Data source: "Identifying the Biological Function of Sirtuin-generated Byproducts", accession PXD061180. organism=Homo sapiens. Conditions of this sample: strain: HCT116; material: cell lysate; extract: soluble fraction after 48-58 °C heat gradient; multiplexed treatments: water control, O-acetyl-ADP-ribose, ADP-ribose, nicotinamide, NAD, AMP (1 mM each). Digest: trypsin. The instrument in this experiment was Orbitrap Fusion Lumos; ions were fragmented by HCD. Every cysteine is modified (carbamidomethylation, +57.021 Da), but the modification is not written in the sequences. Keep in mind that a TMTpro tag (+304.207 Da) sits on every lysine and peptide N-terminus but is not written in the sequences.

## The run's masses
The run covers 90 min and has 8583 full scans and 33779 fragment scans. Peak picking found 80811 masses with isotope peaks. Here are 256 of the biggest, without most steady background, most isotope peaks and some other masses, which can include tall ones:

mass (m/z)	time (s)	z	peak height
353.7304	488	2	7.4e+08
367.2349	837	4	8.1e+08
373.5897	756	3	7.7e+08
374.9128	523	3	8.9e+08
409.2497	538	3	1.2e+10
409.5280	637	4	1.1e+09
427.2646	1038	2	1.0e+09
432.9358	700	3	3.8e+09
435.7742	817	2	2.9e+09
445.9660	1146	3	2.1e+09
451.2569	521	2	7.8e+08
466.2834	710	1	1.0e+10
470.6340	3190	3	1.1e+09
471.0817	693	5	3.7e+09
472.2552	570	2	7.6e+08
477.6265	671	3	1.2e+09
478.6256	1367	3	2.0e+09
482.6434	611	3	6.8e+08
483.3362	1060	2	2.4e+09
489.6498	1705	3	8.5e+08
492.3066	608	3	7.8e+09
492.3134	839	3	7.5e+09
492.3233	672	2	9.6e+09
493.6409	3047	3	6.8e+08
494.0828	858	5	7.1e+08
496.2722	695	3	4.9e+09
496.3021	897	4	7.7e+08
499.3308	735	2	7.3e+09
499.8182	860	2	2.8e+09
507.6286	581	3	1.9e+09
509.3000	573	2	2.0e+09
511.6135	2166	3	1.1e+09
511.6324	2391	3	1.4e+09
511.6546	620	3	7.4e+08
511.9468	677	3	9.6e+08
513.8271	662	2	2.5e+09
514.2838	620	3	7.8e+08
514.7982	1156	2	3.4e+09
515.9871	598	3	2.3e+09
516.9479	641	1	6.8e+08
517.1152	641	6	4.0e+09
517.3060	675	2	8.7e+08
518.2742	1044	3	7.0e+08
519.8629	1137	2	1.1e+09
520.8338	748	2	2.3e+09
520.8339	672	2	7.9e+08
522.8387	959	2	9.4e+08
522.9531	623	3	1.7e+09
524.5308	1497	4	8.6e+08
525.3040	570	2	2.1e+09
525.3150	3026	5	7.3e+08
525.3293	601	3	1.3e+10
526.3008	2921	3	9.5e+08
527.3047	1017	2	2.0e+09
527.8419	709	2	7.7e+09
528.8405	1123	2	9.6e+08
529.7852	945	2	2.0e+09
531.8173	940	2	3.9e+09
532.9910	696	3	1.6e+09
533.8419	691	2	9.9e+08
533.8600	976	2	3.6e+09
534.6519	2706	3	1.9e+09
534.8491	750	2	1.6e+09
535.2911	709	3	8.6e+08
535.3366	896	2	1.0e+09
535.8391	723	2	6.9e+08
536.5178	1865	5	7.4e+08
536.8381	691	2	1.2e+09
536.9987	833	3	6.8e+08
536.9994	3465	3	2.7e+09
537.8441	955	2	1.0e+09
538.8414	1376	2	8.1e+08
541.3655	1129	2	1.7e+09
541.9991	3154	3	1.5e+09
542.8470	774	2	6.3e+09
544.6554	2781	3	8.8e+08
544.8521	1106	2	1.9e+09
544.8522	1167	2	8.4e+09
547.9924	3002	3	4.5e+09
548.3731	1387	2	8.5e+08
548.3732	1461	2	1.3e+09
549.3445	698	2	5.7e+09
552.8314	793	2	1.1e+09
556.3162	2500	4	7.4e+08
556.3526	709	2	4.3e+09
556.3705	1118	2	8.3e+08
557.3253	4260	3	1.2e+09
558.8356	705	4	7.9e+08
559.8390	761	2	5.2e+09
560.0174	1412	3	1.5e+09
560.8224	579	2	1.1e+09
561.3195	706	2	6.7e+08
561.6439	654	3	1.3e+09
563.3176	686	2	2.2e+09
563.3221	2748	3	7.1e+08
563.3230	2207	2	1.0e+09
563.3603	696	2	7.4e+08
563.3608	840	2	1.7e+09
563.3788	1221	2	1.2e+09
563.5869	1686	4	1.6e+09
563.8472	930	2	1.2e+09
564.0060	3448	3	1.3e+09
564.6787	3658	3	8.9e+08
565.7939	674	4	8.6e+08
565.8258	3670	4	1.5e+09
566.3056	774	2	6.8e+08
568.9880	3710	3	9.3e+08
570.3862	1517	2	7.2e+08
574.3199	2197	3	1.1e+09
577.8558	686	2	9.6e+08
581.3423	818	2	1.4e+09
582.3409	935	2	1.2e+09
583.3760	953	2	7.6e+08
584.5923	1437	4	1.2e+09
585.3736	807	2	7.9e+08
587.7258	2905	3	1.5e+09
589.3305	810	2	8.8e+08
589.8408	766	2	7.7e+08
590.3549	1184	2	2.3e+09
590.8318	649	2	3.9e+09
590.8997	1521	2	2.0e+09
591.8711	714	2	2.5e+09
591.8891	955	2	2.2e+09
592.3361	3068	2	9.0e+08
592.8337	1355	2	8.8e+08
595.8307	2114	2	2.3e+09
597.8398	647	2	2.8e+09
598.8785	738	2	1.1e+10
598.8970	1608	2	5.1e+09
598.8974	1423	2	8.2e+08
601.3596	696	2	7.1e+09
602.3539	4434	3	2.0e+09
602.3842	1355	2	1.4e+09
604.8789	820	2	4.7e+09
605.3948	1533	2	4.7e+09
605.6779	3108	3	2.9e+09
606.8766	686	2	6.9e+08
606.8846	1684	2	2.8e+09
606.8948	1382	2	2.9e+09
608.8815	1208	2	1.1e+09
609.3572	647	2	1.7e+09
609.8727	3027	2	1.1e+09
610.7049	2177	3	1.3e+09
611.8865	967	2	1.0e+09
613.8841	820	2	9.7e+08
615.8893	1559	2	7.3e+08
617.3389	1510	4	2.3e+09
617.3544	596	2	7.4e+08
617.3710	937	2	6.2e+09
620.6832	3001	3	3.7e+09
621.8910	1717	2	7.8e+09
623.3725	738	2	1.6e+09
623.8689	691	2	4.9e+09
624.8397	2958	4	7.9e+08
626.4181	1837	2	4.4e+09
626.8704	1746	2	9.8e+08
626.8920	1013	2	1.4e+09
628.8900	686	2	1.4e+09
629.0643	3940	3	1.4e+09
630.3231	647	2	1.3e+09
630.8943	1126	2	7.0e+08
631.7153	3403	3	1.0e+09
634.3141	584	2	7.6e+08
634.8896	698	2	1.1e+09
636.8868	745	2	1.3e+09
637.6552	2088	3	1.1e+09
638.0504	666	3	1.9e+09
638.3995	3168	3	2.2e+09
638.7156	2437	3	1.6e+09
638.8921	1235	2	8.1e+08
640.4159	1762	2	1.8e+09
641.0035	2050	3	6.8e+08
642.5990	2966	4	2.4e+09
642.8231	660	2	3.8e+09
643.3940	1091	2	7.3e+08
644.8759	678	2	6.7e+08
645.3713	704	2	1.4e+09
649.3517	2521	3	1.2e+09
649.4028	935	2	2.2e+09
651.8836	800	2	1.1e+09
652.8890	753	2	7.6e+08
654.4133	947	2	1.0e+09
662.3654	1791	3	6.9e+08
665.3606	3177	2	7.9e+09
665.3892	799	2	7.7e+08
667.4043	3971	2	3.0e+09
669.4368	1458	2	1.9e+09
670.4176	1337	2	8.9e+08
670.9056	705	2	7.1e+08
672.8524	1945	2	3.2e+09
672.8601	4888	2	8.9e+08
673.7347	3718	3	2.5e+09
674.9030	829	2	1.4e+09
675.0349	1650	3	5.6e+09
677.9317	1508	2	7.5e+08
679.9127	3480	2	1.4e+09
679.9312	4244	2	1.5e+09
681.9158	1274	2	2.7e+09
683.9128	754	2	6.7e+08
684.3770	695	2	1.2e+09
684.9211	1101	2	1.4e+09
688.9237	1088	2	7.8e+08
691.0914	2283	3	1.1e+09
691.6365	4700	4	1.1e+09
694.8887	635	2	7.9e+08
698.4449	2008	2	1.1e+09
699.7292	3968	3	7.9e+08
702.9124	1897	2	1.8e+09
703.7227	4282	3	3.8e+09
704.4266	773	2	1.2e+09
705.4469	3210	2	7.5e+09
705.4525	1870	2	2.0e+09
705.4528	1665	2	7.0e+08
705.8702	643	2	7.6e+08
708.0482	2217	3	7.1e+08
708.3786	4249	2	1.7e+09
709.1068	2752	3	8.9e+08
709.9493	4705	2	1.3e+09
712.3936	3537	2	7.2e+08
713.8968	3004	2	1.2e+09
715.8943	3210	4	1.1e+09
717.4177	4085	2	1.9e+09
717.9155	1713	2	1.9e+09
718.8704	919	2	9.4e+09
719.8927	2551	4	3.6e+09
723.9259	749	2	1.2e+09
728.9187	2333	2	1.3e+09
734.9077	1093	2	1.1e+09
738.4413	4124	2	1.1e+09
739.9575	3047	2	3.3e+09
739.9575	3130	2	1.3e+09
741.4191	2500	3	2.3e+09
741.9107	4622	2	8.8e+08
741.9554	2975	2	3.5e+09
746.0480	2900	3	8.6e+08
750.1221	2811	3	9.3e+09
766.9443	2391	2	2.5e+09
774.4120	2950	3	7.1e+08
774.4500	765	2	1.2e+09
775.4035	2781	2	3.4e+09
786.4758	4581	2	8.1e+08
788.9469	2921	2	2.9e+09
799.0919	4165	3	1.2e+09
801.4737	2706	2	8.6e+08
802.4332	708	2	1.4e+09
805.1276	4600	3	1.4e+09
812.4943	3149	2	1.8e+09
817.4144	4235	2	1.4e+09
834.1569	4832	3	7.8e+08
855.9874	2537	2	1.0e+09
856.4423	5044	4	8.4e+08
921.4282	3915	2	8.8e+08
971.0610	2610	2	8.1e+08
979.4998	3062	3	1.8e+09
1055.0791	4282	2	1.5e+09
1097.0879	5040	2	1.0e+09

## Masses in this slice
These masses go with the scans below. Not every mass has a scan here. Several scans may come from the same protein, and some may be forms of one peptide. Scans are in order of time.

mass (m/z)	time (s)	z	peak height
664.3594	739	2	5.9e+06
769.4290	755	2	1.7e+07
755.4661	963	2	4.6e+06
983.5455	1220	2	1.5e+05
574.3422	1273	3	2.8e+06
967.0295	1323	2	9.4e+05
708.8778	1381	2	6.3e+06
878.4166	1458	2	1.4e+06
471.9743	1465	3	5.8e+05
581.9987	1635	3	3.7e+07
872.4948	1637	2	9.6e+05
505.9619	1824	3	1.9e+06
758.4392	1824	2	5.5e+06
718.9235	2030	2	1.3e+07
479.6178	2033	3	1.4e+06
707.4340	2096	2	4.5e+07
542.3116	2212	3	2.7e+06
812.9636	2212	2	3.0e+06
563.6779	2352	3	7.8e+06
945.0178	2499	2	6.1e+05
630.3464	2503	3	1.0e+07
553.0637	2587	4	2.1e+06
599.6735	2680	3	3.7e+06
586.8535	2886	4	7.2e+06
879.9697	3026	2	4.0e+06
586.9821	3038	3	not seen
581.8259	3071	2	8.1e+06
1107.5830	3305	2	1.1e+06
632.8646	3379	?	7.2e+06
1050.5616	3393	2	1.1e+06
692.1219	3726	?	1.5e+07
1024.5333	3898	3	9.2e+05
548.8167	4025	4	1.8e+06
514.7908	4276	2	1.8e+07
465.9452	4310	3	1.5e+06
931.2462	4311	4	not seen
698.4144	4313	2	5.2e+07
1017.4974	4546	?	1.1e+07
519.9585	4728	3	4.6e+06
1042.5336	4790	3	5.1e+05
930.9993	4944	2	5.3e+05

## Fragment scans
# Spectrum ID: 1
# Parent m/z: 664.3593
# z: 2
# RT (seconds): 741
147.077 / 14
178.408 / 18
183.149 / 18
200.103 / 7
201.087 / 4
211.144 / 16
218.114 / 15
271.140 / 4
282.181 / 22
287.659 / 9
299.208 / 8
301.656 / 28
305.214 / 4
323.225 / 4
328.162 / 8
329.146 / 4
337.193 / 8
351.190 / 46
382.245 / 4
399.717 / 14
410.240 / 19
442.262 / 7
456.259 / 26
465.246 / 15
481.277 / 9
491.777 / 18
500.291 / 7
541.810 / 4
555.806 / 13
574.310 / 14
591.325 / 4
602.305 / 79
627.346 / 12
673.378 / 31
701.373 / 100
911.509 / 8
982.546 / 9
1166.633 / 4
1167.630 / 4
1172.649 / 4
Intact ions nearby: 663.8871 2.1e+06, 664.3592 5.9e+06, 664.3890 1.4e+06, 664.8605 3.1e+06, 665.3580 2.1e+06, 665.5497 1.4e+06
ID: CHVPLAQAQ
Reliability: high
Alternative assignments: none
Protein: Protein FAM136A (FAM136A, Q96C01)
Identified fragments: 147.077 is y1; 218.114 is y2; 627.346 is y6; 465.246 is b1; 602.305 is b2; 701.373 is b3; 399.717 is b4++; 911.509 is b5; 456.259 is b5++; 982.546 is b6; 491.777 is b6++; 555.806 is b7++; 591.325 is b8++; 200.103 is y2-H2O; 201.087 is y2-NH3; 328.162 is y3-H2O; 329.146 is y3-NH3; 574.310 is a2; 673.378 is a3; 183.149 is internal PL-CO; 211.144 is internal PL; 271.140 is internal AQA; 282.181 is internal PLA; 410.240 is internal PLAQ; 481.277 is internal PLAQA; 305.214 is whole tag

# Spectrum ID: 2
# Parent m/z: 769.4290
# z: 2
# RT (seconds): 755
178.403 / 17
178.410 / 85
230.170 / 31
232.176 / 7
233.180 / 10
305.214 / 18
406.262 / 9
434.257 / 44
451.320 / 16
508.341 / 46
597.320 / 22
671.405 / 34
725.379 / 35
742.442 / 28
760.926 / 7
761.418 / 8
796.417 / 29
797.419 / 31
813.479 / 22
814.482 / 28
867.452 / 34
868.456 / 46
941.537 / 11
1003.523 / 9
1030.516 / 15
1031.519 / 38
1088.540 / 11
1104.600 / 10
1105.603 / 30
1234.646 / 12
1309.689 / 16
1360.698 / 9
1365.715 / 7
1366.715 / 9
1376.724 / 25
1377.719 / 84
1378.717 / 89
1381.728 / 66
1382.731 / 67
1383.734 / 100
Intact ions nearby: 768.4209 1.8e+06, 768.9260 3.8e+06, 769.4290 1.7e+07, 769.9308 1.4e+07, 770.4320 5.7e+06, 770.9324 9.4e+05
ID: EYQAAYGK
Reliability: high
Alternative assignments: none
Protein: Annexin A3 (ANXA3, P12429)
Identified fragments: 451.320 is y1; 508.341 is y2; 671.405 is y3; 742.442 is y4; 813.479 is y5; 941.537 is y6; 1104.600 is y7; 434.257 is b1; 597.320 is b2; 725.379 is b3; 796.417 is b4; 867.452 is b5; 1030.516 is b6; 406.262 is a1; 305.214 is whole tag

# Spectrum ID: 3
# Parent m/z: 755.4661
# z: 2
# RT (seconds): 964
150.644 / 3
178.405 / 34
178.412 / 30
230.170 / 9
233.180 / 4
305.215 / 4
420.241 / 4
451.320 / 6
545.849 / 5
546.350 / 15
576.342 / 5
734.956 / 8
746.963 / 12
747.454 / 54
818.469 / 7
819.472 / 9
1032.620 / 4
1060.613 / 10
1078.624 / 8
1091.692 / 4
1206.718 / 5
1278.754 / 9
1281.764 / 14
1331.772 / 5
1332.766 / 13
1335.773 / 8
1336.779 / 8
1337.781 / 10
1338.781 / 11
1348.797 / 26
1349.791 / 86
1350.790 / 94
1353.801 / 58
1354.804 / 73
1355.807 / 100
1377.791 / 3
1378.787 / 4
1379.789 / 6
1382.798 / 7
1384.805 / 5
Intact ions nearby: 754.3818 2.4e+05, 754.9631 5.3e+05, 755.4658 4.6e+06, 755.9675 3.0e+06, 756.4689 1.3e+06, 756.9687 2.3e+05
ID: DRLEQLK
Reliability: fairly high
Alternative assignments: none
Protein: Syntaxin-3 (STX3, Q13277)
Identified fragments: 451.320 is y1; 545.849 is y6++; 420.241 is b1; 576.342 is b2; 818.469 is b4; 305.215 is whole tag

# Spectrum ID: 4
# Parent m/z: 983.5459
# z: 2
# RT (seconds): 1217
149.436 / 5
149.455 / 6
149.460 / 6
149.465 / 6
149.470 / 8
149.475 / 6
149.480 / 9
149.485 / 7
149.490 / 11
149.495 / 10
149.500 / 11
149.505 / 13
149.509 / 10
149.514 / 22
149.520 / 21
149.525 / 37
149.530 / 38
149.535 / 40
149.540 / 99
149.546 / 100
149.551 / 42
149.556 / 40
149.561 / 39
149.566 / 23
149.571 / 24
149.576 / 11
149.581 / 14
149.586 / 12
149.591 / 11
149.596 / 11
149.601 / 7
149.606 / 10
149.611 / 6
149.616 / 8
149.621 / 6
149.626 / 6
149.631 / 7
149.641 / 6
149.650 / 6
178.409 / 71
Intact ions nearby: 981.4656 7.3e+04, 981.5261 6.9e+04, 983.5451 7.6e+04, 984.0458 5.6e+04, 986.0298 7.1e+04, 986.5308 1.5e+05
ID: SAGQDINLNSPNK
Reliability: low
Alternative assignments: none
Protein: Tumor protein D54 (TPD52L2, O43399), if the peptide is right
Identified fragments: no ion series assigned

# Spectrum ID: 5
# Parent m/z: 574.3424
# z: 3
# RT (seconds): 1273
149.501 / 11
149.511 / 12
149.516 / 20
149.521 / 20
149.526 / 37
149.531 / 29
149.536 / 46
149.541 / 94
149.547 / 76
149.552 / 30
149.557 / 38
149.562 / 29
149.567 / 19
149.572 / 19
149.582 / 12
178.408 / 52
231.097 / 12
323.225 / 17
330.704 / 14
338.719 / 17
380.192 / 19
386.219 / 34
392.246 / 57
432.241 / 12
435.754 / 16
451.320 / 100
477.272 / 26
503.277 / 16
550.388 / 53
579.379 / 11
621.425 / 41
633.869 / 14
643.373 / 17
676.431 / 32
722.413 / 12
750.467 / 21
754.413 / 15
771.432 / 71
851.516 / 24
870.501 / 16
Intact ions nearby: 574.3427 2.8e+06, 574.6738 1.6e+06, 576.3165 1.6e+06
ID: SPPGQVTEAVK
Reliability: high
Alternative assignments: none
Protein: Aldo-keto reductase family 1 member B1 (AKR1B1, P15121)
Identified fragments: 451.320 is y1; 550.388 is y2; 621.425 is y3; 750.467 is y4; 851.516 is y5; 392.246 is b1; 643.373 is b4; 771.432 is b5; 870.501 is b6; 380.192 is internal PPGQ

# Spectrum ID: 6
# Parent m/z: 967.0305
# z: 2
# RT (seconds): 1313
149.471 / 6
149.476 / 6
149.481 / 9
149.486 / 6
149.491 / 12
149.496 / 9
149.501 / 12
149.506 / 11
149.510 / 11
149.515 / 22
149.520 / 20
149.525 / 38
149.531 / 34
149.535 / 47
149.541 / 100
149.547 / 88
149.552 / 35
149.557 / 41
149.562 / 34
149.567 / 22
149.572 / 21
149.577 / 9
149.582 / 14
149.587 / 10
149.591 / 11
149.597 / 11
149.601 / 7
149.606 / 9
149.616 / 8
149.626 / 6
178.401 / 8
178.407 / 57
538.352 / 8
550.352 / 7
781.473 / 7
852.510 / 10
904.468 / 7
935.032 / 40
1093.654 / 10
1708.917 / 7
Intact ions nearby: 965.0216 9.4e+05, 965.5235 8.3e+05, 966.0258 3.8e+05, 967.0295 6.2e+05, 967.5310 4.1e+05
ID: SSVM[Oxidation]DGAIASGVSK
Reliability: fairly high
Alternative assignments: none
Protein: WD repeat-containing protein 20 (WDR20, Q8TBZ3)
Identified fragments: 538.352 is y2; 781.473 is y5; 852.510 is y6; 1093.654 is y9; 904.468 is b7-CH4SO; 550.352 is a3; 935.032 is precursor-CH4SO++

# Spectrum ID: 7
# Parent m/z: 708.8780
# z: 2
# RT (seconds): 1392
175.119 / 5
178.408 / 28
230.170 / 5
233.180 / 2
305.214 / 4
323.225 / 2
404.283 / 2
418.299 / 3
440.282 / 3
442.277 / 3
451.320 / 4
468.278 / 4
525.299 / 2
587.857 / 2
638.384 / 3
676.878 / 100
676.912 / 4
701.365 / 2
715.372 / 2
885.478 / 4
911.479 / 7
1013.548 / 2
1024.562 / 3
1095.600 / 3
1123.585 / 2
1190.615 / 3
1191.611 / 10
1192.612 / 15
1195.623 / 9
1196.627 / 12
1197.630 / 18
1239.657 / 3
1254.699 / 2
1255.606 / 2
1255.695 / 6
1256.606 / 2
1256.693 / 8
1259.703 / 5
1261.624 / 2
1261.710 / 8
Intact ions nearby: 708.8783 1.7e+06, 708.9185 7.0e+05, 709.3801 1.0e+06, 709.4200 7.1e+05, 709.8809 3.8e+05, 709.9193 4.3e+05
ID: YGISGELAM[Oxidation]R
Reliability: fairly high
Alternative assignments: none
Protein: ATP-binding cassette sub-family F member 3 (ABCF3, Q9NUQ8)
Identified fragments: 175.119 is y1; 468.278 is b1; 525.299 is b2; 638.384 is b3; 911.479 is b6; 1024.562 is b7; 1095.600 is b8; 442.277 is y4-CH4SO; 715.372 is y7-CH4SO; 885.478 is y9-CH4SO; 440.282 is a1; 676.878 is precursor-CH4SO++; 305.214 is whole tag

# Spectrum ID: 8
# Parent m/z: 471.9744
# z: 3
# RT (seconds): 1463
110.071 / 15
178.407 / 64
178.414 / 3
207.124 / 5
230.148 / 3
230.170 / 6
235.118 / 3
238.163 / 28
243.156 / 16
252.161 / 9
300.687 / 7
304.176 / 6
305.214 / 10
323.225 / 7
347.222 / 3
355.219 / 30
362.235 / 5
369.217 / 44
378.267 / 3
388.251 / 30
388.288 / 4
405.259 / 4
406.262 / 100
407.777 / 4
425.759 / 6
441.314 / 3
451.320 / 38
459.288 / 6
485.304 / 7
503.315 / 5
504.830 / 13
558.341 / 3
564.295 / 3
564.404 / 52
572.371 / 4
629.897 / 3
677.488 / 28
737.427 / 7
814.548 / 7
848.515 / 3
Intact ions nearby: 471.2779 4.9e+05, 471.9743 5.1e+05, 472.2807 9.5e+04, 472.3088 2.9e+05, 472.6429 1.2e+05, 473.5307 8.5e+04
ID: TPPHLLK
Reliability: high
Alternative assignments: none
Protein: Polypeptide N-acetylgalactosaminyltransferase 18 (GALNT18, Q6P9A2)
Identified fragments: 451.320 is y1; 564.404 is y2; 677.488 is y3; 814.548 is y4; 407.777 is y4++; 504.830 is y6++; 406.262 is b1; 503.315 is b2; 737.427 is b4; 369.217 is b4++; 425.759 is b5++; 485.304 is b2-H2O; 378.267 is a1; 572.371 is a3; 207.124 is internal PH-CO; 235.118 is internal PH; 558.341 is internal PPHLL; 110.071 is immonium H; 305.214 is whole tag

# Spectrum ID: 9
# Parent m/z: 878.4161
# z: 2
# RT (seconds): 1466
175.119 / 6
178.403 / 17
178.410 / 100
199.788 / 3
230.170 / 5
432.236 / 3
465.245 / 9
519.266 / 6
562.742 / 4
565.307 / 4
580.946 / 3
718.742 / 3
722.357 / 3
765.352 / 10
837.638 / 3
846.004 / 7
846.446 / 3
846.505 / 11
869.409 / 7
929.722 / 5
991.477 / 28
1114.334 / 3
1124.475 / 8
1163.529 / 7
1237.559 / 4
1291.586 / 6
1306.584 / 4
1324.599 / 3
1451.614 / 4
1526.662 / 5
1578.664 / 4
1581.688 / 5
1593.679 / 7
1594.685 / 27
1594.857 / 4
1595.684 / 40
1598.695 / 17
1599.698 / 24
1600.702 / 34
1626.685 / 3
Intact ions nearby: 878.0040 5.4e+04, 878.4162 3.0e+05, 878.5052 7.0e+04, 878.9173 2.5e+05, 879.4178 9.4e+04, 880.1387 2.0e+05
ID: CQGDCAGALSWAR
Reliability: high
Alternative assignments: none
Protein: Prominin-2 (PROM2, Q8N271)
Identified fragments: 175.119 is y1; 432.236 is y3; 519.266 is y4; 991.477 is y9; 1163.529 is y11; 1291.586 is y12; 465.245 is b1; 765.352 is b4; 1124.475 is b8; 1237.559 is b9; 1324.599 is b10; 1306.584 is b10-H2O; 565.307 is a2; 869.409 is precursor-H2O++

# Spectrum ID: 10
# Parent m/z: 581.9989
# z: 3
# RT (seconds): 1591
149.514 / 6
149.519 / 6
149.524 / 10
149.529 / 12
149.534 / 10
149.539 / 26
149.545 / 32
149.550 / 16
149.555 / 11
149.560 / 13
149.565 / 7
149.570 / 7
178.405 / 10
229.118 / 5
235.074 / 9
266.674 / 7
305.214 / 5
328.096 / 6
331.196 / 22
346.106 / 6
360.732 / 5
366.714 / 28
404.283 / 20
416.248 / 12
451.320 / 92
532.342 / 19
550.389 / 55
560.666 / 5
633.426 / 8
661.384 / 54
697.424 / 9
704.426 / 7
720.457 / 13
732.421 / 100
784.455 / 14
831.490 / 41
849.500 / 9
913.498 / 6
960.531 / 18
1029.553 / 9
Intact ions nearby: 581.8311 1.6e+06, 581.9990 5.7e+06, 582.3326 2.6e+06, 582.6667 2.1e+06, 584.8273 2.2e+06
ID: VQEAVESM[Oxidation]VK
Reliability: high
Alternative assignments: none
Protein: Protein FAM136A (FAM136A, Q96C01)
Identified fragments: 451.320 is y1; 550.389 is y2; 697.424 is y3; 784.455 is y4; 913.498 is y5; 404.283 is b1; 532.342 is b2; 661.384 is b3; 732.421 is b4; 831.490 is b5; 960.531 is b6; 633.426 is y3-CH4SO; 720.457 is y4-CH4SO; 849.500 is y5-CH4SO; 1029.553 is b7-H2O; 704.426 is a4; 560.666 is precursor-CH4SO+++; 229.118 is internal VE; 235.074 is internal SM[Oxidation]; 305.214 is whole tag

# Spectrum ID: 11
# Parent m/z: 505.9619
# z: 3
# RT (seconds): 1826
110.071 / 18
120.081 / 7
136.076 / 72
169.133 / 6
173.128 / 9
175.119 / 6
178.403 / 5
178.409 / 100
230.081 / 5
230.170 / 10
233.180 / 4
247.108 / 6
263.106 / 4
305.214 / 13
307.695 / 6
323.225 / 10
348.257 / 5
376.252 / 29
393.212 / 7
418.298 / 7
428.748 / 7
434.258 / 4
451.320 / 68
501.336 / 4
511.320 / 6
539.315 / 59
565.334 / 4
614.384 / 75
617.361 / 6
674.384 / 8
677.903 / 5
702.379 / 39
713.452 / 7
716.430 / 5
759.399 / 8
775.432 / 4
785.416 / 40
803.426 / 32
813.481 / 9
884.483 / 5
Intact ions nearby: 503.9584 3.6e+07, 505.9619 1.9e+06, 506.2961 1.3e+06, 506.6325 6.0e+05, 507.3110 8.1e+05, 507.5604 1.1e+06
ID: AYYTVYK
Reliability: high
Alternative assignments: none
Protein: Annexin A3 (ANXA3, P12429)
Identified fragments: 451.320 is y1; 614.384 is y2; 307.695 is y2++; 713.452 is y3; 376.252 is b1; 539.315 is b2; 702.379 is b3; 803.426 is b4; 785.416 is b4-H2O; 884.483 is b5-H2O; 348.257 is a1; 511.320 is a2; 674.384 is a3; 775.432 is a4; 136.076 is immonium Y; 305.214 is whole tag

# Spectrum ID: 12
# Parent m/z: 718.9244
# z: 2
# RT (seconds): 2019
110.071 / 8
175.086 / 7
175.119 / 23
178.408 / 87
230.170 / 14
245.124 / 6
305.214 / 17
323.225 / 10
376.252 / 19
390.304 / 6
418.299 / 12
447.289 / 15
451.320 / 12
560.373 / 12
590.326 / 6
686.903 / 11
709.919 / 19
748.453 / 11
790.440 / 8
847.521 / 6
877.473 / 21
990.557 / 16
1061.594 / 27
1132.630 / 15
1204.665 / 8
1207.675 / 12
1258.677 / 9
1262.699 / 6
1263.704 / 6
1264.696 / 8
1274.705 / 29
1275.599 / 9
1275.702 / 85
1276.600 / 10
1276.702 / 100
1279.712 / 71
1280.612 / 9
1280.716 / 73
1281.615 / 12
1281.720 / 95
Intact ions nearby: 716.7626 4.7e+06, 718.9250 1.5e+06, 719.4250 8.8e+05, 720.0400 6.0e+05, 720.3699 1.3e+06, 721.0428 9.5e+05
ID: AALSTVGSAISR
Reliability: high
Alternative assignments: none
Protein: Tumor protein D54 (TPD52L2, O43399)
Identified fragments: 175.119 is y1; 590.326 is y6; 790.440 is y8; 877.473 is y9; 990.557 is y10; 1061.594 is y11; 376.252 is b1; 447.289 is b2; 560.373 is b3; 748.453 is b5; 847.521 is b6; 245.124 is y2-NH3; 709.919 is precursor-H2O++; 305.214 is whole tag

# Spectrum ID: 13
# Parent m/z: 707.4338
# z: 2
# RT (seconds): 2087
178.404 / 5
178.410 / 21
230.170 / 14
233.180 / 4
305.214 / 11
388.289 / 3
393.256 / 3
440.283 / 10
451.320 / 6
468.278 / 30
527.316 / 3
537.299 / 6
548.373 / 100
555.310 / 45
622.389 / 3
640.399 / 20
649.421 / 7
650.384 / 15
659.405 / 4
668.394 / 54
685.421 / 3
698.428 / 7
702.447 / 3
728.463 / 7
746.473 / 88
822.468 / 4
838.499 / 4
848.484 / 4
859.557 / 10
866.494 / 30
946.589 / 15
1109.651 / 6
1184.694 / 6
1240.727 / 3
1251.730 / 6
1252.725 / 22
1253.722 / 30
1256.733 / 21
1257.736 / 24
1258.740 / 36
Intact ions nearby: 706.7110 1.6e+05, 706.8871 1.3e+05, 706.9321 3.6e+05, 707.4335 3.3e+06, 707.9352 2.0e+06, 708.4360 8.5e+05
ID: YSLPTPK
Reliability: high
Alternative assignments: none
Protein: RNA-binding protein NOB1 (NOB1, Q9ULX3)
Identified fragments: 451.320 is y1; 548.373 is y2; 649.421 is y3; 746.473 is y4; 859.557 is y5; 946.589 is y6; 468.278 is b1; 555.310 is b2; 668.394 is b3; 866.494 is b5; 728.463 is y4-H2O; 537.299 is b2-H2O; 650.384 is b3-H2O; 848.484 is b5-H2O; 440.283 is a1; 527.316 is a2; 640.399 is a3; 838.499 is a5; 698.428 is precursor-H2O++; 305.214 is whole tag

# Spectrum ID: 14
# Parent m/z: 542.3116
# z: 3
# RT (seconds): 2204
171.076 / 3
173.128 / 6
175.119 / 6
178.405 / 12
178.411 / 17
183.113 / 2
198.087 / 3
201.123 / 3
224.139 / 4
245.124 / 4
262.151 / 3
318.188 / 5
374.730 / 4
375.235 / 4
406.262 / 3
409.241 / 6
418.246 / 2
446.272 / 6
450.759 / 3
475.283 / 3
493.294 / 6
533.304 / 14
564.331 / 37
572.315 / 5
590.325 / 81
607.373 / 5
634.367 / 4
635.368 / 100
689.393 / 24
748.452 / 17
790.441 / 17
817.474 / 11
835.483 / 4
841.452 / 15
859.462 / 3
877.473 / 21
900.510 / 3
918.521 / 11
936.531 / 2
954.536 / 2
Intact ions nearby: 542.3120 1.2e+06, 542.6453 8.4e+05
Relative to scan 12, this peptide measures about 188.08 Da heavier. Recurring here: that scan's y1, y6, y8 and y9. Moved by the same mass: that scan's b1 to 564.331 (b3 here), b2 to 635.368 (b4 here), b3 to 748.452 (b5 here), b5 to 936.531 (b7 here).
ID: TSAALSTVGSAISR
Reliability: high
Alternative assignments: none
Protein: Tumor protein D54 (TPD52L2, O43399)
Identified fragments: 175.119 is y1; 262.151 is y2; 375.235 is y3; 446.272 is y4; 533.304 is y5; 590.325 is y6; 689.393 is y7; 790.441 is y8; 877.473 is y9; 406.262 is b1; 493.294 is b2; 564.331 is b3; 635.368 is b4; 748.452 is b5; 835.483 is b6; 936.531 is b7; 245.124 is y2-NH3; 572.315 is y6-H2O; 859.462 is y9-H2O; 475.283 is b2-H2O; 817.474 is b6-H2O; 918.521 is b7-H2O; 607.373 is a4; 173.128 is internal LS-CO; 183.113 is internal LS-H2O; 201.123 is internal LS

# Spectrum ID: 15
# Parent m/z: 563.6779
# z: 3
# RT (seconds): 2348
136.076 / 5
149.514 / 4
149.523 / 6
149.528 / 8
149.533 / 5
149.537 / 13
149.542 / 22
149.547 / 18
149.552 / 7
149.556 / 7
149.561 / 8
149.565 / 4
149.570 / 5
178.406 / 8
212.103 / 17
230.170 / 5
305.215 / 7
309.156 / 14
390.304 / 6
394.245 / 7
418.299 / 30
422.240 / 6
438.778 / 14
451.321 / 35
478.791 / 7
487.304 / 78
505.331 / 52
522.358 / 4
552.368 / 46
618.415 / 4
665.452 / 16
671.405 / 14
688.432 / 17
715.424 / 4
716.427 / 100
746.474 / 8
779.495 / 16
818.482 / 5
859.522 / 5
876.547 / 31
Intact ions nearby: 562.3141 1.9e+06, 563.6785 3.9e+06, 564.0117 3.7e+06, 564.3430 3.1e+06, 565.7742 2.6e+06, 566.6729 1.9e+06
ID: LSPNPPNLTK
Reliability: high
Alternative assignments: none
Protein: SWI/SNF-related matrix-associated actin-dependent regulator of chromatin subfamily A member 4 (SMARCA4, P51532)
Identified fragments: 451.321 is y1; 552.368 is y2; 665.452 is y3; 779.495 is y4; 876.547 is y5; 438.778 is y5++; 487.304 is y6++; 418.299 is b1; 505.331 is b2; 716.427 is b4; 859.522 is y5-NH3; 478.791 is y6-NH3++; 390.304 is a1; 688.432 is a4; 212.103 is internal PN; 309.156 is internal PNP; 422.240 is internal PPNL; 305.215 is whole tag

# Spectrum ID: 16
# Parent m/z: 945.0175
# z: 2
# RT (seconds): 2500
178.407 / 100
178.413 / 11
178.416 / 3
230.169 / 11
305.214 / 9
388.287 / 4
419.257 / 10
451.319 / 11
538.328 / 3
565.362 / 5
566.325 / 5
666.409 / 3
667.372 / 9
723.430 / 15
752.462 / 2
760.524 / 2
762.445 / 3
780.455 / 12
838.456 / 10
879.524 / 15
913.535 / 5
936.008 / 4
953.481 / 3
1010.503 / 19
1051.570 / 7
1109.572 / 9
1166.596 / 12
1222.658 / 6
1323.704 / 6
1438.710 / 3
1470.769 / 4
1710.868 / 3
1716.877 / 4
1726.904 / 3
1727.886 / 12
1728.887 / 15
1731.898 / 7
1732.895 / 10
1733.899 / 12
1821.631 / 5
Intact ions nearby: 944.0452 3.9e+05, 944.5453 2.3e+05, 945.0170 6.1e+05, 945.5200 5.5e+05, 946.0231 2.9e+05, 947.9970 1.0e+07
ID: NFTLVGDDGTNK
Reliability: high
Alternative assignments: none
Protein: PAT complex subunit CCDC47 (CCDC47, Q96A33)
Identified fragments: 451.319 is y1; 565.362 is y2; 666.409 is y3; 723.430 is y4; 838.456 is y5; 953.481 is y6; 1010.503 is y7; 1109.572 is y8; 1222.658 is y9; 1323.704 is y10; 1470.769 is y11; 419.257 is b1; 566.325 is b2; 667.372 is b3; 780.455 is b4; 879.524 is b5; 1051.570 is b7; 1166.596 is b8; 1438.710 is b11; 762.445 is b4-H2O; 538.328 is a2; 752.462 is a4; 936.008 is precursor-H2O++; 305.214 is whole tag

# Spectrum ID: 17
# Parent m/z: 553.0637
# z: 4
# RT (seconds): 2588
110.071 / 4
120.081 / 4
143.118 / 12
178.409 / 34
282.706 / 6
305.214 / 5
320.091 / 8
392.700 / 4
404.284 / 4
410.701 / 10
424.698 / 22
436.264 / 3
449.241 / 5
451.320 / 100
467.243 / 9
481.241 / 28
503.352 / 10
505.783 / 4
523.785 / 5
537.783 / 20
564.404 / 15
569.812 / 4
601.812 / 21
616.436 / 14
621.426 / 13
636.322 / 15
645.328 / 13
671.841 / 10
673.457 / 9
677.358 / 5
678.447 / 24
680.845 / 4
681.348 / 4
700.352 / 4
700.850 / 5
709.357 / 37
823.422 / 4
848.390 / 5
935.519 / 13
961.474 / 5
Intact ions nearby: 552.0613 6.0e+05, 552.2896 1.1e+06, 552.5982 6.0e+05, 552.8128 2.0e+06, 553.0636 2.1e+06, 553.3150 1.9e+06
ID: DGM[Oxidation]SHLIQSAGLGGLK at M+1
Reliability: high
Alternative assignments: none
Protein: Solute carrier family 12 member 7 (SLC12A7, Q9Y666)
Identified fragments: 451.320 is y1; 564.404 is y2; 282.706 is y2++; 621.426 is y3; 678.447 is y4; 848.390 is b5; 424.698 is b5++; 961.474 is b6; 481.241 is b6++; 537.783 is b7++; 601.812 is b8++; 645.328 is b9++; 680.845 is b10++; 709.357 is b11++; 636.322 is b9-H2O++; 671.841 is b10-H2O++; 700.352 is b11-H2O++; 700.850 is b11-NH3++; 110.071 is immonium H; 305.214 is whole tag; 681.348 is b10++ M+1

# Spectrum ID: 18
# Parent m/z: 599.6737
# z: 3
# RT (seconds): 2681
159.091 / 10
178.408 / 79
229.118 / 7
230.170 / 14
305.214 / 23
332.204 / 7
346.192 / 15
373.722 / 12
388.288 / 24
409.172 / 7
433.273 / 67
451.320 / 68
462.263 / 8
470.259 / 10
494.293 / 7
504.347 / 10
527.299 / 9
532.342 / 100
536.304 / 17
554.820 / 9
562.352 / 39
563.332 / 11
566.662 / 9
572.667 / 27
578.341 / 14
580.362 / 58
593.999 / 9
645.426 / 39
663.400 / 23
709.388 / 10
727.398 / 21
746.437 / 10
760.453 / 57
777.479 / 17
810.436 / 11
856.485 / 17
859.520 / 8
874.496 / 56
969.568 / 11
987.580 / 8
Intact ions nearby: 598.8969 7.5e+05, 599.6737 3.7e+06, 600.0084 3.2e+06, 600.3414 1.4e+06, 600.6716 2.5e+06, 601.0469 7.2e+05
ID: QVLDNLT[Dehydrated]M[Oxidation]EK
Reliability: fairly high
Alternative assignments: none
Protein: Keratin, type I cytoskeletal 9 (KRT9, P35527) (or a close relative), a common contaminant
Identified fragments: 451.320 is y1; 580.362 is y2; 727.398 is y3; 810.436 is y4; 462.263 is y5++; 433.273 is b1; 532.342 is b2; 645.426 is b3; 760.453 is b4; 874.496 is b5; 987.580 is b6; 562.352 is y2-H2O; 563.332 is y2-NH3; 663.400 is y3-CH4SO; 709.388 is y3-H2O; 746.437 is y4-CH4SO; 859.520 is y5-CH4SO; 856.485 is b5-H2O; 969.568 is b6-H2O; 504.347 is a2; 578.341 is precursor-CH4SO+++; 593.999 is precursor-NH3+++; 229.118 is internal LD; 305.214 is whole tag

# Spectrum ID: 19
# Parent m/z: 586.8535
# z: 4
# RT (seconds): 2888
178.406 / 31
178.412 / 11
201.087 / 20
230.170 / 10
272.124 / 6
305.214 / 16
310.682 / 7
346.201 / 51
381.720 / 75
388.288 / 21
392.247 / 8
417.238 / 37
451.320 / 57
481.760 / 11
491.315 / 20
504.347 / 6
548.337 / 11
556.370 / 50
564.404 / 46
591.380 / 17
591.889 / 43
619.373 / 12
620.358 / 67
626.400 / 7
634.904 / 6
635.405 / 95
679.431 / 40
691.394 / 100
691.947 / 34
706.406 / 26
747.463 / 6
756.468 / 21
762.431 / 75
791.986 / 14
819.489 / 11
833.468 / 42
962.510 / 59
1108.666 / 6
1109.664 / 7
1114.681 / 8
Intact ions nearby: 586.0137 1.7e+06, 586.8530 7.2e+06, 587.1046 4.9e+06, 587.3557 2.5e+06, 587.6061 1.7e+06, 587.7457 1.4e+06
ID: SVEAAAELSAKDLK
Reliability: high
Alternative assignments: none
Protein: Parathymosin (PTMS, P20962)
Identified fragments: 451.320 is y1; 564.404 is y2; 679.431 is y3; 556.370 is y4++; 591.889 is y5++; 635.405 is y6++; 691.947 is y7++; 756.468 is y8++; 791.986 is y9++; 392.247 is b1; 491.315 is b2; 620.358 is b3; 691.394 is b4; 762.431 is b5; 833.468 is b6; 962.510 is b7; 626.400 is y6-H2O++; 747.463 is y8-H2O++; 201.087 is internal EA; 272.124 is internal EAA; 504.347 is internal AK; 548.337 is internal KD; 591.380 is internal SAK; 619.373 is internal AKD; 706.406 is internal SAKD; 305.214 is whole tag

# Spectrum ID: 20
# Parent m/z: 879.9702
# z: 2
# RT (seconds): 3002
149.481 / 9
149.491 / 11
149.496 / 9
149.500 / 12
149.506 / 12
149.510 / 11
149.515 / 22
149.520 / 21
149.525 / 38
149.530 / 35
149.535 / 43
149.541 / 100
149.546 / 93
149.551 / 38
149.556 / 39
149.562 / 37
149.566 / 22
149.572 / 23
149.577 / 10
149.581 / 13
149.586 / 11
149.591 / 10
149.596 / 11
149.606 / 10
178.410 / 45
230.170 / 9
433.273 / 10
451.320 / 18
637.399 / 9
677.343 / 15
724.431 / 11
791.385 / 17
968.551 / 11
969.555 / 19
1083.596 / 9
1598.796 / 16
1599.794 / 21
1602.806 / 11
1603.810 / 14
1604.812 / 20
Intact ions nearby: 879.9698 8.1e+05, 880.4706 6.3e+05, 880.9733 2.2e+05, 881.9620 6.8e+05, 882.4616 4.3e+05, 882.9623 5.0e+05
ID: QEDNPFSWK
Reliability: fairly high
Alternative assignments: none
Protein: Solute carrier family 12 member 7 (SLC12A7, Q9Y666)
Identified fragments: 451.320 is y1; 637.399 is y2; 724.431 is y3; 968.551 is y5; 433.273 is b1; 677.343 is b3; 791.385 is b4

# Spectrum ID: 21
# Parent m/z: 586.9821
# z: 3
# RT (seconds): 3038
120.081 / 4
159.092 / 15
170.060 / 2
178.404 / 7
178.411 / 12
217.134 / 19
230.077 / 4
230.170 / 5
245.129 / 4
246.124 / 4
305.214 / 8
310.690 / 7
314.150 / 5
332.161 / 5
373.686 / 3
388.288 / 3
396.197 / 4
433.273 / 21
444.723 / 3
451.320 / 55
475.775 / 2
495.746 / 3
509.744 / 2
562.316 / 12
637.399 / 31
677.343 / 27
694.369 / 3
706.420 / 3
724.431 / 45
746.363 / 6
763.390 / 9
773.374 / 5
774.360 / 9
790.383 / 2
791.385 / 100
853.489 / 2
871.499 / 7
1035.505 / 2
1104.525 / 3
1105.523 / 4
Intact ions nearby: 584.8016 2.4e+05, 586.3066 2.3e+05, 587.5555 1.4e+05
Same neutral mass as scan 20, in a different charge state. The peaks in common include that scan's b1, b3, b4, y1, y2 and y3.
ID: QEDNPFSWK
Reliability: high
Alternative assignments: none
Protein: Solute carrier family 12 member 7 (SLC12A7, Q9Y666)
Identified fragments: 451.320 is y1; 637.399 is y2; 724.431 is y3; 871.499 is y4; 433.273 is b1; 562.316 is b2; 677.343 is b3; 791.385 is b4; 1035.505 is b6; 310.690 is y2-NH3++; 706.420 is y3-H2O; 853.489 is y4-H2O; 475.775 is y5-H2O++; 773.374 is b4-H2O; 774.360 is b4-NH3; 1104.525 is b7-H2O; 763.390 is a4; 217.134 is internal PF-CO; 230.077 is internal DN; 245.129 is internal PF; 314.150 is internal PFS-H2O; 332.161 is internal PFS; 120.081 is immonium F; 159.092 is immonium W; 305.214 is whole tag; 1105.523 is b7-H2O M+1

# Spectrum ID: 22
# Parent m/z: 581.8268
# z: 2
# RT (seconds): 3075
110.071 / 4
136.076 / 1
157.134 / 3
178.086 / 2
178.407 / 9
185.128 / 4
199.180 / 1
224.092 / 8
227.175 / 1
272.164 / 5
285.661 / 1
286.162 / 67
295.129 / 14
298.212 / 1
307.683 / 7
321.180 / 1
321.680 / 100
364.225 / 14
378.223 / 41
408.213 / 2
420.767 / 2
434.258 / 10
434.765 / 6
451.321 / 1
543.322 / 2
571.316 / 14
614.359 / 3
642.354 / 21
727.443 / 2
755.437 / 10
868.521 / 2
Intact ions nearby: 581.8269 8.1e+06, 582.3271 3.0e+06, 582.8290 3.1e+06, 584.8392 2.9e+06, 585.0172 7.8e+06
ID: no reliable match

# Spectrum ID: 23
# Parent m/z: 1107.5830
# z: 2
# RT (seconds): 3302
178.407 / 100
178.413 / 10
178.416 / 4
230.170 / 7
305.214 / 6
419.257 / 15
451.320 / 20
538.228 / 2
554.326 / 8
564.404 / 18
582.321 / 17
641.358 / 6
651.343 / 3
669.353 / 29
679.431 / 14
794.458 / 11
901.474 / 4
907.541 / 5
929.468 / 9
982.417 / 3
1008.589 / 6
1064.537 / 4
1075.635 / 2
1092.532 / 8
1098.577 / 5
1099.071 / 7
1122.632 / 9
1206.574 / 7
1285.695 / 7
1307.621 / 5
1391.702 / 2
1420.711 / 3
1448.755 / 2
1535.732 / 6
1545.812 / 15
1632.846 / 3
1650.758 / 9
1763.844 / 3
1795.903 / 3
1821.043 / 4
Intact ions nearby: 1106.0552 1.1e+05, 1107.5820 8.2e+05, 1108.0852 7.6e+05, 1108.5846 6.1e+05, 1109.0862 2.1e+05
ID: NYSPYYNTIDDLK
Reliability: high
Alternative assignments: none
Protein: Keratin, type I cytoskeletal 9 (KRT9, P35527) (or a close relative), a common contaminant
Identified fragments: 451.320 is y1; 564.404 is y2; 679.431 is y3; 794.458 is y4; 907.541 is y5; 1008.589 is y6; 1122.632 is y7; 1285.695 is y8; 1448.755 is y9; 1545.812 is y10; 1632.846 is y11; 1795.903 is y12; 419.257 is b1; 582.321 is b2; 669.353 is b3; 929.468 is b5; 1092.532 is b6; 1206.574 is b7; 1307.621 is b8; 1420.711 is b9; 1535.732 is b10; 1650.758 is b11; 1763.844 is b12; 651.343 is b3-H2O; 554.326 is a2; 641.358 is a3; 901.474 is a5; 1064.537 is a6; 1098.577 is precursor-H2O++; 1099.071 is precursor-NH3++; 538.228 is internal PYYN; 305.214 is whole tag

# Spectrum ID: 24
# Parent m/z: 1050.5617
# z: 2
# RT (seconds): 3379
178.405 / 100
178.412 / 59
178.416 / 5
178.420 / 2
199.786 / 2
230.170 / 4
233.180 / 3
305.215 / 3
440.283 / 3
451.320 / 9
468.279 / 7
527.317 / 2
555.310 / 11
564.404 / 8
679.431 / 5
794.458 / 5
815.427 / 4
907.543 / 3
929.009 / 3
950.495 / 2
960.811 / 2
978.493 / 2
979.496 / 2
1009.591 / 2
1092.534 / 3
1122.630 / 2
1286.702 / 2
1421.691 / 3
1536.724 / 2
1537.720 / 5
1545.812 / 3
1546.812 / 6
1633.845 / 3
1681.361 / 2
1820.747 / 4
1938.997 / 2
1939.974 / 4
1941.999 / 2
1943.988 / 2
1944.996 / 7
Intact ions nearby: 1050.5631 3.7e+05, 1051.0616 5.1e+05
Compared with scan 23, the neutral mass is about 114.04 Da lighter. The peaks in common include that scan's y1, y2, y3, y4, y5, y7 and y10. Shifted by that mass: that scan's b2 to 468.279 (b1 here), b3 to 555.310 (b2 here), b5 to 815.427 (b4 here), b6 to 978.493 (b5 here), b7 to 1092.534 (b6 here).
ID: YSPYYNTIDDLK
Reliability: high
Alternative assignments: none
Protein: Keratin, type I cytoskeletal 9 (KRT9, P35527) (or a close relative), a common contaminant
Identified fragments: 451.320 is y1; 564.404 is y2; 679.431 is y3; 794.458 is y4; 907.543 is y5; 1122.630 is y7; 1545.812 is y10; 468.279 is b1; 555.310 is b2; 815.427 is b4; 978.493 is b5; 1092.534 is b6; 1421.691 is b9; 1536.724 is b10; 440.283 is a1; 527.317 is a2; 950.495 is a5; 305.215 is whole tag; 979.496 is b5 M+1

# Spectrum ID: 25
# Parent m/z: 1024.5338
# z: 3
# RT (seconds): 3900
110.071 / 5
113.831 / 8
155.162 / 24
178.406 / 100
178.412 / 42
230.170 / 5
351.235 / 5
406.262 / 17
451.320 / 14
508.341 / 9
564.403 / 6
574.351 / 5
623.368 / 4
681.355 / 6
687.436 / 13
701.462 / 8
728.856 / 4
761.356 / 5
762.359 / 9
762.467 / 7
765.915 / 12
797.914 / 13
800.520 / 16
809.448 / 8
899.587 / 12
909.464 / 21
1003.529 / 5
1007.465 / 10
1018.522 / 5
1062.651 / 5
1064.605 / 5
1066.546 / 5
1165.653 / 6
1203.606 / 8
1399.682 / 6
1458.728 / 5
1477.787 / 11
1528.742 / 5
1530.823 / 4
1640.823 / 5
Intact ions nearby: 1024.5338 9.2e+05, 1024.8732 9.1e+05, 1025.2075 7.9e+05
ID: TPALIVYGDQDPM[Oxidation]GQTSFEHLK
Reliability: high
Alternative assignments: none
Protein: Putative protein-lysine deacylase ABHD14B (ABHD14B, Q96IU4)
Identified fragments: 451.320 is y1; 564.403 is y2; 701.462 is y3; 351.235 is y3++; 1064.605 is y6; 1165.653 is y7; 797.914 is y11++; 406.262 is b1; 574.351 is b3; 687.436 is b4; 800.520 is b5; 899.587 is b6; 1062.651 is b7; 1477.787 is b11; 1530.823 is y11-CH4SO; 765.915 is y11-CH4SO++; 110.071 is immonium H

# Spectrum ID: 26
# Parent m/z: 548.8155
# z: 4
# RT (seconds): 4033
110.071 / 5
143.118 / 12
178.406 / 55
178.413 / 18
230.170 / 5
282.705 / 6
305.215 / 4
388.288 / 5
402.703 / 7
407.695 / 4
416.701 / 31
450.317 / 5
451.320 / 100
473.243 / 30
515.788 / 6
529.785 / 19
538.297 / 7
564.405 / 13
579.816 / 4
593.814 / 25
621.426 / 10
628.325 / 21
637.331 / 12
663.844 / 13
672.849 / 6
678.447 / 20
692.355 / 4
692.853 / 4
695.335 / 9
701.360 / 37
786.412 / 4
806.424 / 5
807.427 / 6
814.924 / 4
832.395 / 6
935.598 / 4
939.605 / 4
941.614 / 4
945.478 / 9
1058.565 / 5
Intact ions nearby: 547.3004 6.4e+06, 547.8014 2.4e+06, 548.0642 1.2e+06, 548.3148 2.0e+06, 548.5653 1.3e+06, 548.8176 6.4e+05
ID: DGMSHLIQSAGLGGLK
Reliability: high
Alternative assignments: none
Protein: Solute carrier family 12 member 7 (SLC12A7, Q9Y666)
Identified fragments: 451.320 is y1; 564.405 is y2; 282.705 is y2++; 621.426 is y3; 678.447 is y4; 695.335 is b4; 832.395 is b5; 416.701 is b5++; 945.478 is b6; 473.243 is b6++; 1058.565 is b7; 529.785 is b7++; 593.814 is b8++; 637.331 is b9++; 672.849 is b10++; 701.360 is b11++; 786.412 is b13++; 814.924 is b14++; 407.695 is b5-H2O++; 628.325 is b9-H2O++; 663.844 is b10-H2O++; 692.355 is b11-H2O++; 692.853 is b11-NH3++; 110.071 is immonium H; 305.215 is whole tag

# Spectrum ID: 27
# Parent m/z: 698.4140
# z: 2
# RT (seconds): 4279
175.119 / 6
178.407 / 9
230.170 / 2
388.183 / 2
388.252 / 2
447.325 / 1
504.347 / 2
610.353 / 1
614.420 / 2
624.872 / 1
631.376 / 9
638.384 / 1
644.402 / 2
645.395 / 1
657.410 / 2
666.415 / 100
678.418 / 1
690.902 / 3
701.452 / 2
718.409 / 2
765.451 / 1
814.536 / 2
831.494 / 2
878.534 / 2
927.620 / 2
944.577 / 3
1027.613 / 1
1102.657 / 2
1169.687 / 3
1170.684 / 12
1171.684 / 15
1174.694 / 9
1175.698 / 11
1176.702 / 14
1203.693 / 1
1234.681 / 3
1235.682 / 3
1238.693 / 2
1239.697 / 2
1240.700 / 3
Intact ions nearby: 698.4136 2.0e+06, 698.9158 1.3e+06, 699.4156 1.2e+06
ID: M[Oxidation]LISILTER
Reliability: fairly high
Alternative assignments: none
Protein: Annexin A3 (ANXA3, P12429)
Identified fragments: 175.119 is y1; 631.376 is y5; 718.409 is y6; 831.494 is y7; 944.577 is y8; 678.418 is b3; 765.451 is b4; 878.534 is b5; 388.183 is y3-NH3; 614.420 is b3-CH4SO; 701.452 is b4-CH4SO; 814.536 is b5-CH4SO; 927.620 is b6-CH4SO; 1203.693 is b8-H2O; 666.415 is precursor-CH4SO++

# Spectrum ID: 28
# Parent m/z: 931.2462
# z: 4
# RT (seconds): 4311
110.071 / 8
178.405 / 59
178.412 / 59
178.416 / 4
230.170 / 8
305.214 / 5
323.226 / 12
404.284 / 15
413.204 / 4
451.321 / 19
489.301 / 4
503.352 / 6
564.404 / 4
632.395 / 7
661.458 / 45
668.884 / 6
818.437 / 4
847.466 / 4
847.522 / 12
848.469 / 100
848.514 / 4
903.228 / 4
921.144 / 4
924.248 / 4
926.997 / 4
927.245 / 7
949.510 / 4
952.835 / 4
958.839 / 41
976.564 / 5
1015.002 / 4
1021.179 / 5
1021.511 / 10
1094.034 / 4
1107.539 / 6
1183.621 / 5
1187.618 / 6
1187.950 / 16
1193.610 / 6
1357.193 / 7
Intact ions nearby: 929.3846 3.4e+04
ID: no reliable match

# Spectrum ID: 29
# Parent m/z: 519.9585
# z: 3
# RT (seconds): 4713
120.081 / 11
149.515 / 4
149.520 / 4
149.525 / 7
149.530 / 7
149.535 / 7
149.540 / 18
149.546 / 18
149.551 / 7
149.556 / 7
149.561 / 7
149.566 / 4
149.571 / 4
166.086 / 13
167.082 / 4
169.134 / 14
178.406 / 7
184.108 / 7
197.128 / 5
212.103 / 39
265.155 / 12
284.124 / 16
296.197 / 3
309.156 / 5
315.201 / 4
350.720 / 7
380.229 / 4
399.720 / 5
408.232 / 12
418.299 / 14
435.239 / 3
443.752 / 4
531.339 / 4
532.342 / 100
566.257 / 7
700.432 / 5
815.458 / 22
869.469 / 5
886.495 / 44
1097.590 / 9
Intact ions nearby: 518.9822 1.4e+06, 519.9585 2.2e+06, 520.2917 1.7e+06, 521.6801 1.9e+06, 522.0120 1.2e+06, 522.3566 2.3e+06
ID: LNPADAPNPVVF
Reliability: high
Alternative assignments: none
Protein: Metastasis-associated protein MTA2 (MTA2, O94776)
Identified fragments: 166.086 is y1; 265.155 is y2; 418.299 is b1; 532.342 is b2; 700.432 is b4; 815.458 is b5; 886.495 is b6; 1097.590 is b8; 869.469 is b6-NH3; 169.134 is internal PV-CO; 184.108 is internal NP-CO; 197.128 is internal PV; 212.103 is internal NP; 284.124 is internal PAD; 296.197 is internal PVV; 309.156 is internal PNP; 566.257 is internal PADAPN; 120.081 is immonium F

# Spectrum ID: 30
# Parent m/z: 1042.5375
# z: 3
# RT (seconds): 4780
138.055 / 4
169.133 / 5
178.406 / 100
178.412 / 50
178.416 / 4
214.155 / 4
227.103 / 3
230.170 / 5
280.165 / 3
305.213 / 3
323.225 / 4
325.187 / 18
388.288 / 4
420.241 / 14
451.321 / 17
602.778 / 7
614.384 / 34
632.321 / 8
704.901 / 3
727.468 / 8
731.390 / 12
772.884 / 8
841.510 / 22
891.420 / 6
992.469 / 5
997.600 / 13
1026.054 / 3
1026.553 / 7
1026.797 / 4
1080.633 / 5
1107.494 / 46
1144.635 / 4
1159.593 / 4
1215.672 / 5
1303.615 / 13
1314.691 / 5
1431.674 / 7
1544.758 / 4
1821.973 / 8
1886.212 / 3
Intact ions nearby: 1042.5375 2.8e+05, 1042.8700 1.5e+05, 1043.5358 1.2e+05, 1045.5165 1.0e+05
ID: no peptide assigned

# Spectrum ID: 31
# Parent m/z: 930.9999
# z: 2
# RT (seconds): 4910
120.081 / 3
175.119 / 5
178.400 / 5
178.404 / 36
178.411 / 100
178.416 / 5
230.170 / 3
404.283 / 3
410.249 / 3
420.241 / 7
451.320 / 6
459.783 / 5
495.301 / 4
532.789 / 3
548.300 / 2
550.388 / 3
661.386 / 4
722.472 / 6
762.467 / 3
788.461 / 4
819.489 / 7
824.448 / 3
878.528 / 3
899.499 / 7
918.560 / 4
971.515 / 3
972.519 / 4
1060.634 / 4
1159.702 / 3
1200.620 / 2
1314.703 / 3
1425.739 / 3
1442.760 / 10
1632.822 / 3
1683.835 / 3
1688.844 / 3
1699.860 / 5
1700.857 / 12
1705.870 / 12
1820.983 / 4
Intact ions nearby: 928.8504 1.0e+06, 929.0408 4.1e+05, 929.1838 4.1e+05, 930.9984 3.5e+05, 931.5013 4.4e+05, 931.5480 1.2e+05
ID: DQLYFFINNNIR
Reliability: fairly high
Alternative assignments: none
Protein: Tetraspanin-5 (TSPAN5, P62079)
Identified fragments: 175.119 is y1; 1200.620 is y9; 420.241 is b1; 548.300 is b2; 661.386 is b3; 824.448 is b4; 971.515 is b5; 120.081 is immonium F

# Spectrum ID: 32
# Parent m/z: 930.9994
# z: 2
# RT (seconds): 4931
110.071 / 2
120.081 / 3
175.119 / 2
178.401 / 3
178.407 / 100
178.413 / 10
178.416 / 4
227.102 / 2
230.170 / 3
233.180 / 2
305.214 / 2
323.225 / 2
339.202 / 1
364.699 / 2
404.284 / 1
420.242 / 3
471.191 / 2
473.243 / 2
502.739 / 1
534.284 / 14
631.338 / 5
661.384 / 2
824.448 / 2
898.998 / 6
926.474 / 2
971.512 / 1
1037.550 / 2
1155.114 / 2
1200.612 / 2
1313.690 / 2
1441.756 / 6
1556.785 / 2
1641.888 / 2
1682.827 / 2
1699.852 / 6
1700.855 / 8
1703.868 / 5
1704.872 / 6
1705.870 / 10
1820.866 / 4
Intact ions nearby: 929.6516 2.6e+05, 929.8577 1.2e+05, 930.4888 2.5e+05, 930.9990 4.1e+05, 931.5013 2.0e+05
The same precursor as scan 31 and at about the same time. The peaks in common include scan 31's b1, b3, b4, b5, y1 and y9.
ID: DQLYFFINNNIR
Reliability: fairly high
Alternative assignments: none
Protein: Tetraspanin-5 (TSPAN5, P62079)
Identified fragments: 175.119 is y1; 1037.550 is y8; 1200.612 is y9; 1313.690 is y10; 1441.756 is y11; 420.242 is b1; 661.384 is b3; 824.448 is b4; 971.512 is b5; 1556.785 is b10-NH3; 120.081 is immonium F; 305.214 is whole tag

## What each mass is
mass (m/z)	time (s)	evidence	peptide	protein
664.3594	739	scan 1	CHVPLAQAQ	FAM136A
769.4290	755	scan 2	EYQAAYGK	ANXA3
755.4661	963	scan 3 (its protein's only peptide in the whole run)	DRLEQLK	STX3 (rests on one peptide)
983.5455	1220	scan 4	SAGQDINLNSPNK (uncertain)	TPD52L2, if the peptide is right
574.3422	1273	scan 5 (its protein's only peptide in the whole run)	SPPGQVTEAVK	AKR1B1 (rests on one peptide)
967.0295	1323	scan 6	SSVM[Oxidation]DGAIASGVSK	WDR20
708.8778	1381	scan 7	YGISGELAM[Oxidation]R	ABCF3
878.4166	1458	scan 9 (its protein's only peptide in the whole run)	CQGDCAGALSWAR	PROM2 (rests on one peptide)
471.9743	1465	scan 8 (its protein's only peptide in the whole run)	TPPHLLK	GALNT18 (rests on one peptide)
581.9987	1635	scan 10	VQEAVESM[Oxidation]VK	FAM136A
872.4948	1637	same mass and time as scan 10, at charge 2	VQEAVESM[Oxidation]VK	FAM136A
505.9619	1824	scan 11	AYYTVYK	ANXA3
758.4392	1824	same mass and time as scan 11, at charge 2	AYYTVYK	ANXA3
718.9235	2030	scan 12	AALSTVGSAISR	TPD52L2
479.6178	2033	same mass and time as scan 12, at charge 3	AALSTVGSAISR	TPD52L2
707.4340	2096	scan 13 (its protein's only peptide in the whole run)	YSLPTPK	NOB1 (rests on one peptide)
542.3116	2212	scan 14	TSAALSTVGSAISR	TPD52L2
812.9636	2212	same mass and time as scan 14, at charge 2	TSAALSTVGSAISR	TPD52L2
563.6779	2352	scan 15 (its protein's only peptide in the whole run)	LSPNPPNLTK	SMARCA4 (rests on one peptide)
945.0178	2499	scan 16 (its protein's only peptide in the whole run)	NFTLVGDDGTNK	CCDC47 (rests on one peptide)
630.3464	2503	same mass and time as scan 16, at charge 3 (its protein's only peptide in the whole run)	NFTLVGDDGTNK	CCDC47 (rests on one peptide)
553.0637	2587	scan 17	DGM[Oxidation]SHLIQSAGLGGLK at M+1	SLC12A7
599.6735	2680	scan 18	QVLDNLT[Dehydrated]M[Oxidation]EK	KRT9 (or a close relative), a contaminant
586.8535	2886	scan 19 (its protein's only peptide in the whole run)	SVEAAAELSAKDLK	PTMS (rests on one peptide)
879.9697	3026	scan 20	QEDNPFSWK	SLC12A7
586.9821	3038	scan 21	QEDNPFSWK	SLC12A7
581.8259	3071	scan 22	unlabelled	-
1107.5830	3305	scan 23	NYSPYYNTIDDLK	KRT9 (or a close relative), a contaminant
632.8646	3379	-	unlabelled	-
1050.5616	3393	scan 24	YSPYYNTIDDLK	KRT9 (or a close relative), a contaminant
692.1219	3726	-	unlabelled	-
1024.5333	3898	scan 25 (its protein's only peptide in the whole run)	TPALIVYGDQDPM[Oxidation]GQTSFEHLK	ABHD14B (rests on one peptide)
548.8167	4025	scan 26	DGMSHLIQSAGLGGLK	SLC12A7
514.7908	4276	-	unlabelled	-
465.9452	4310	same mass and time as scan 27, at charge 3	M[Oxidation]LISILTER	ANXA3
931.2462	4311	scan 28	unlabelled	-
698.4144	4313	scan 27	M[Oxidation]LISILTER	ANXA3
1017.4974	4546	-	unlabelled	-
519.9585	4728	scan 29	LNPADAPNPVVF	MTA2
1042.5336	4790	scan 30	unlabelled	-
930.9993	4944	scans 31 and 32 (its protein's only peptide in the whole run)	DQLYFFINNNIR	TSPAN5 (rests on one peptide)

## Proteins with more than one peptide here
- Scans 1 and 10: 2 peptides of Protein FAM136A (FAM136A, Q96C01). These scans cover residues 9-18 and 57-65 of its 138 residues.
- Scans 2, 11 and 27: 3 peptides of Annexin A3 (ANXA3, P12429). These scans cover residues 40-48, 59-66 and 131-137 of its 323 residues.
- Scans 12 and 14: 2 peptides of Tumor protein D54 (TPD52L2, O43399). These scans cover residues 140-153 of its 206 residues. Scan 4 may belong here too.
- Scans 17, 20, 21 and 26: 2 peptides of Solute carrier family 12 member 7 (SLC12A7, Q9Y666). These scans cover residues 772-787 and 801-809 of its 1083 residues.
- Scans 18, 23 and 24: 3 peptides of Keratin, type I cytoskeletal 9 (KRT9, P35527), a common contaminant. These scans cover residues 200-212 and 262-271 of its 623 residues.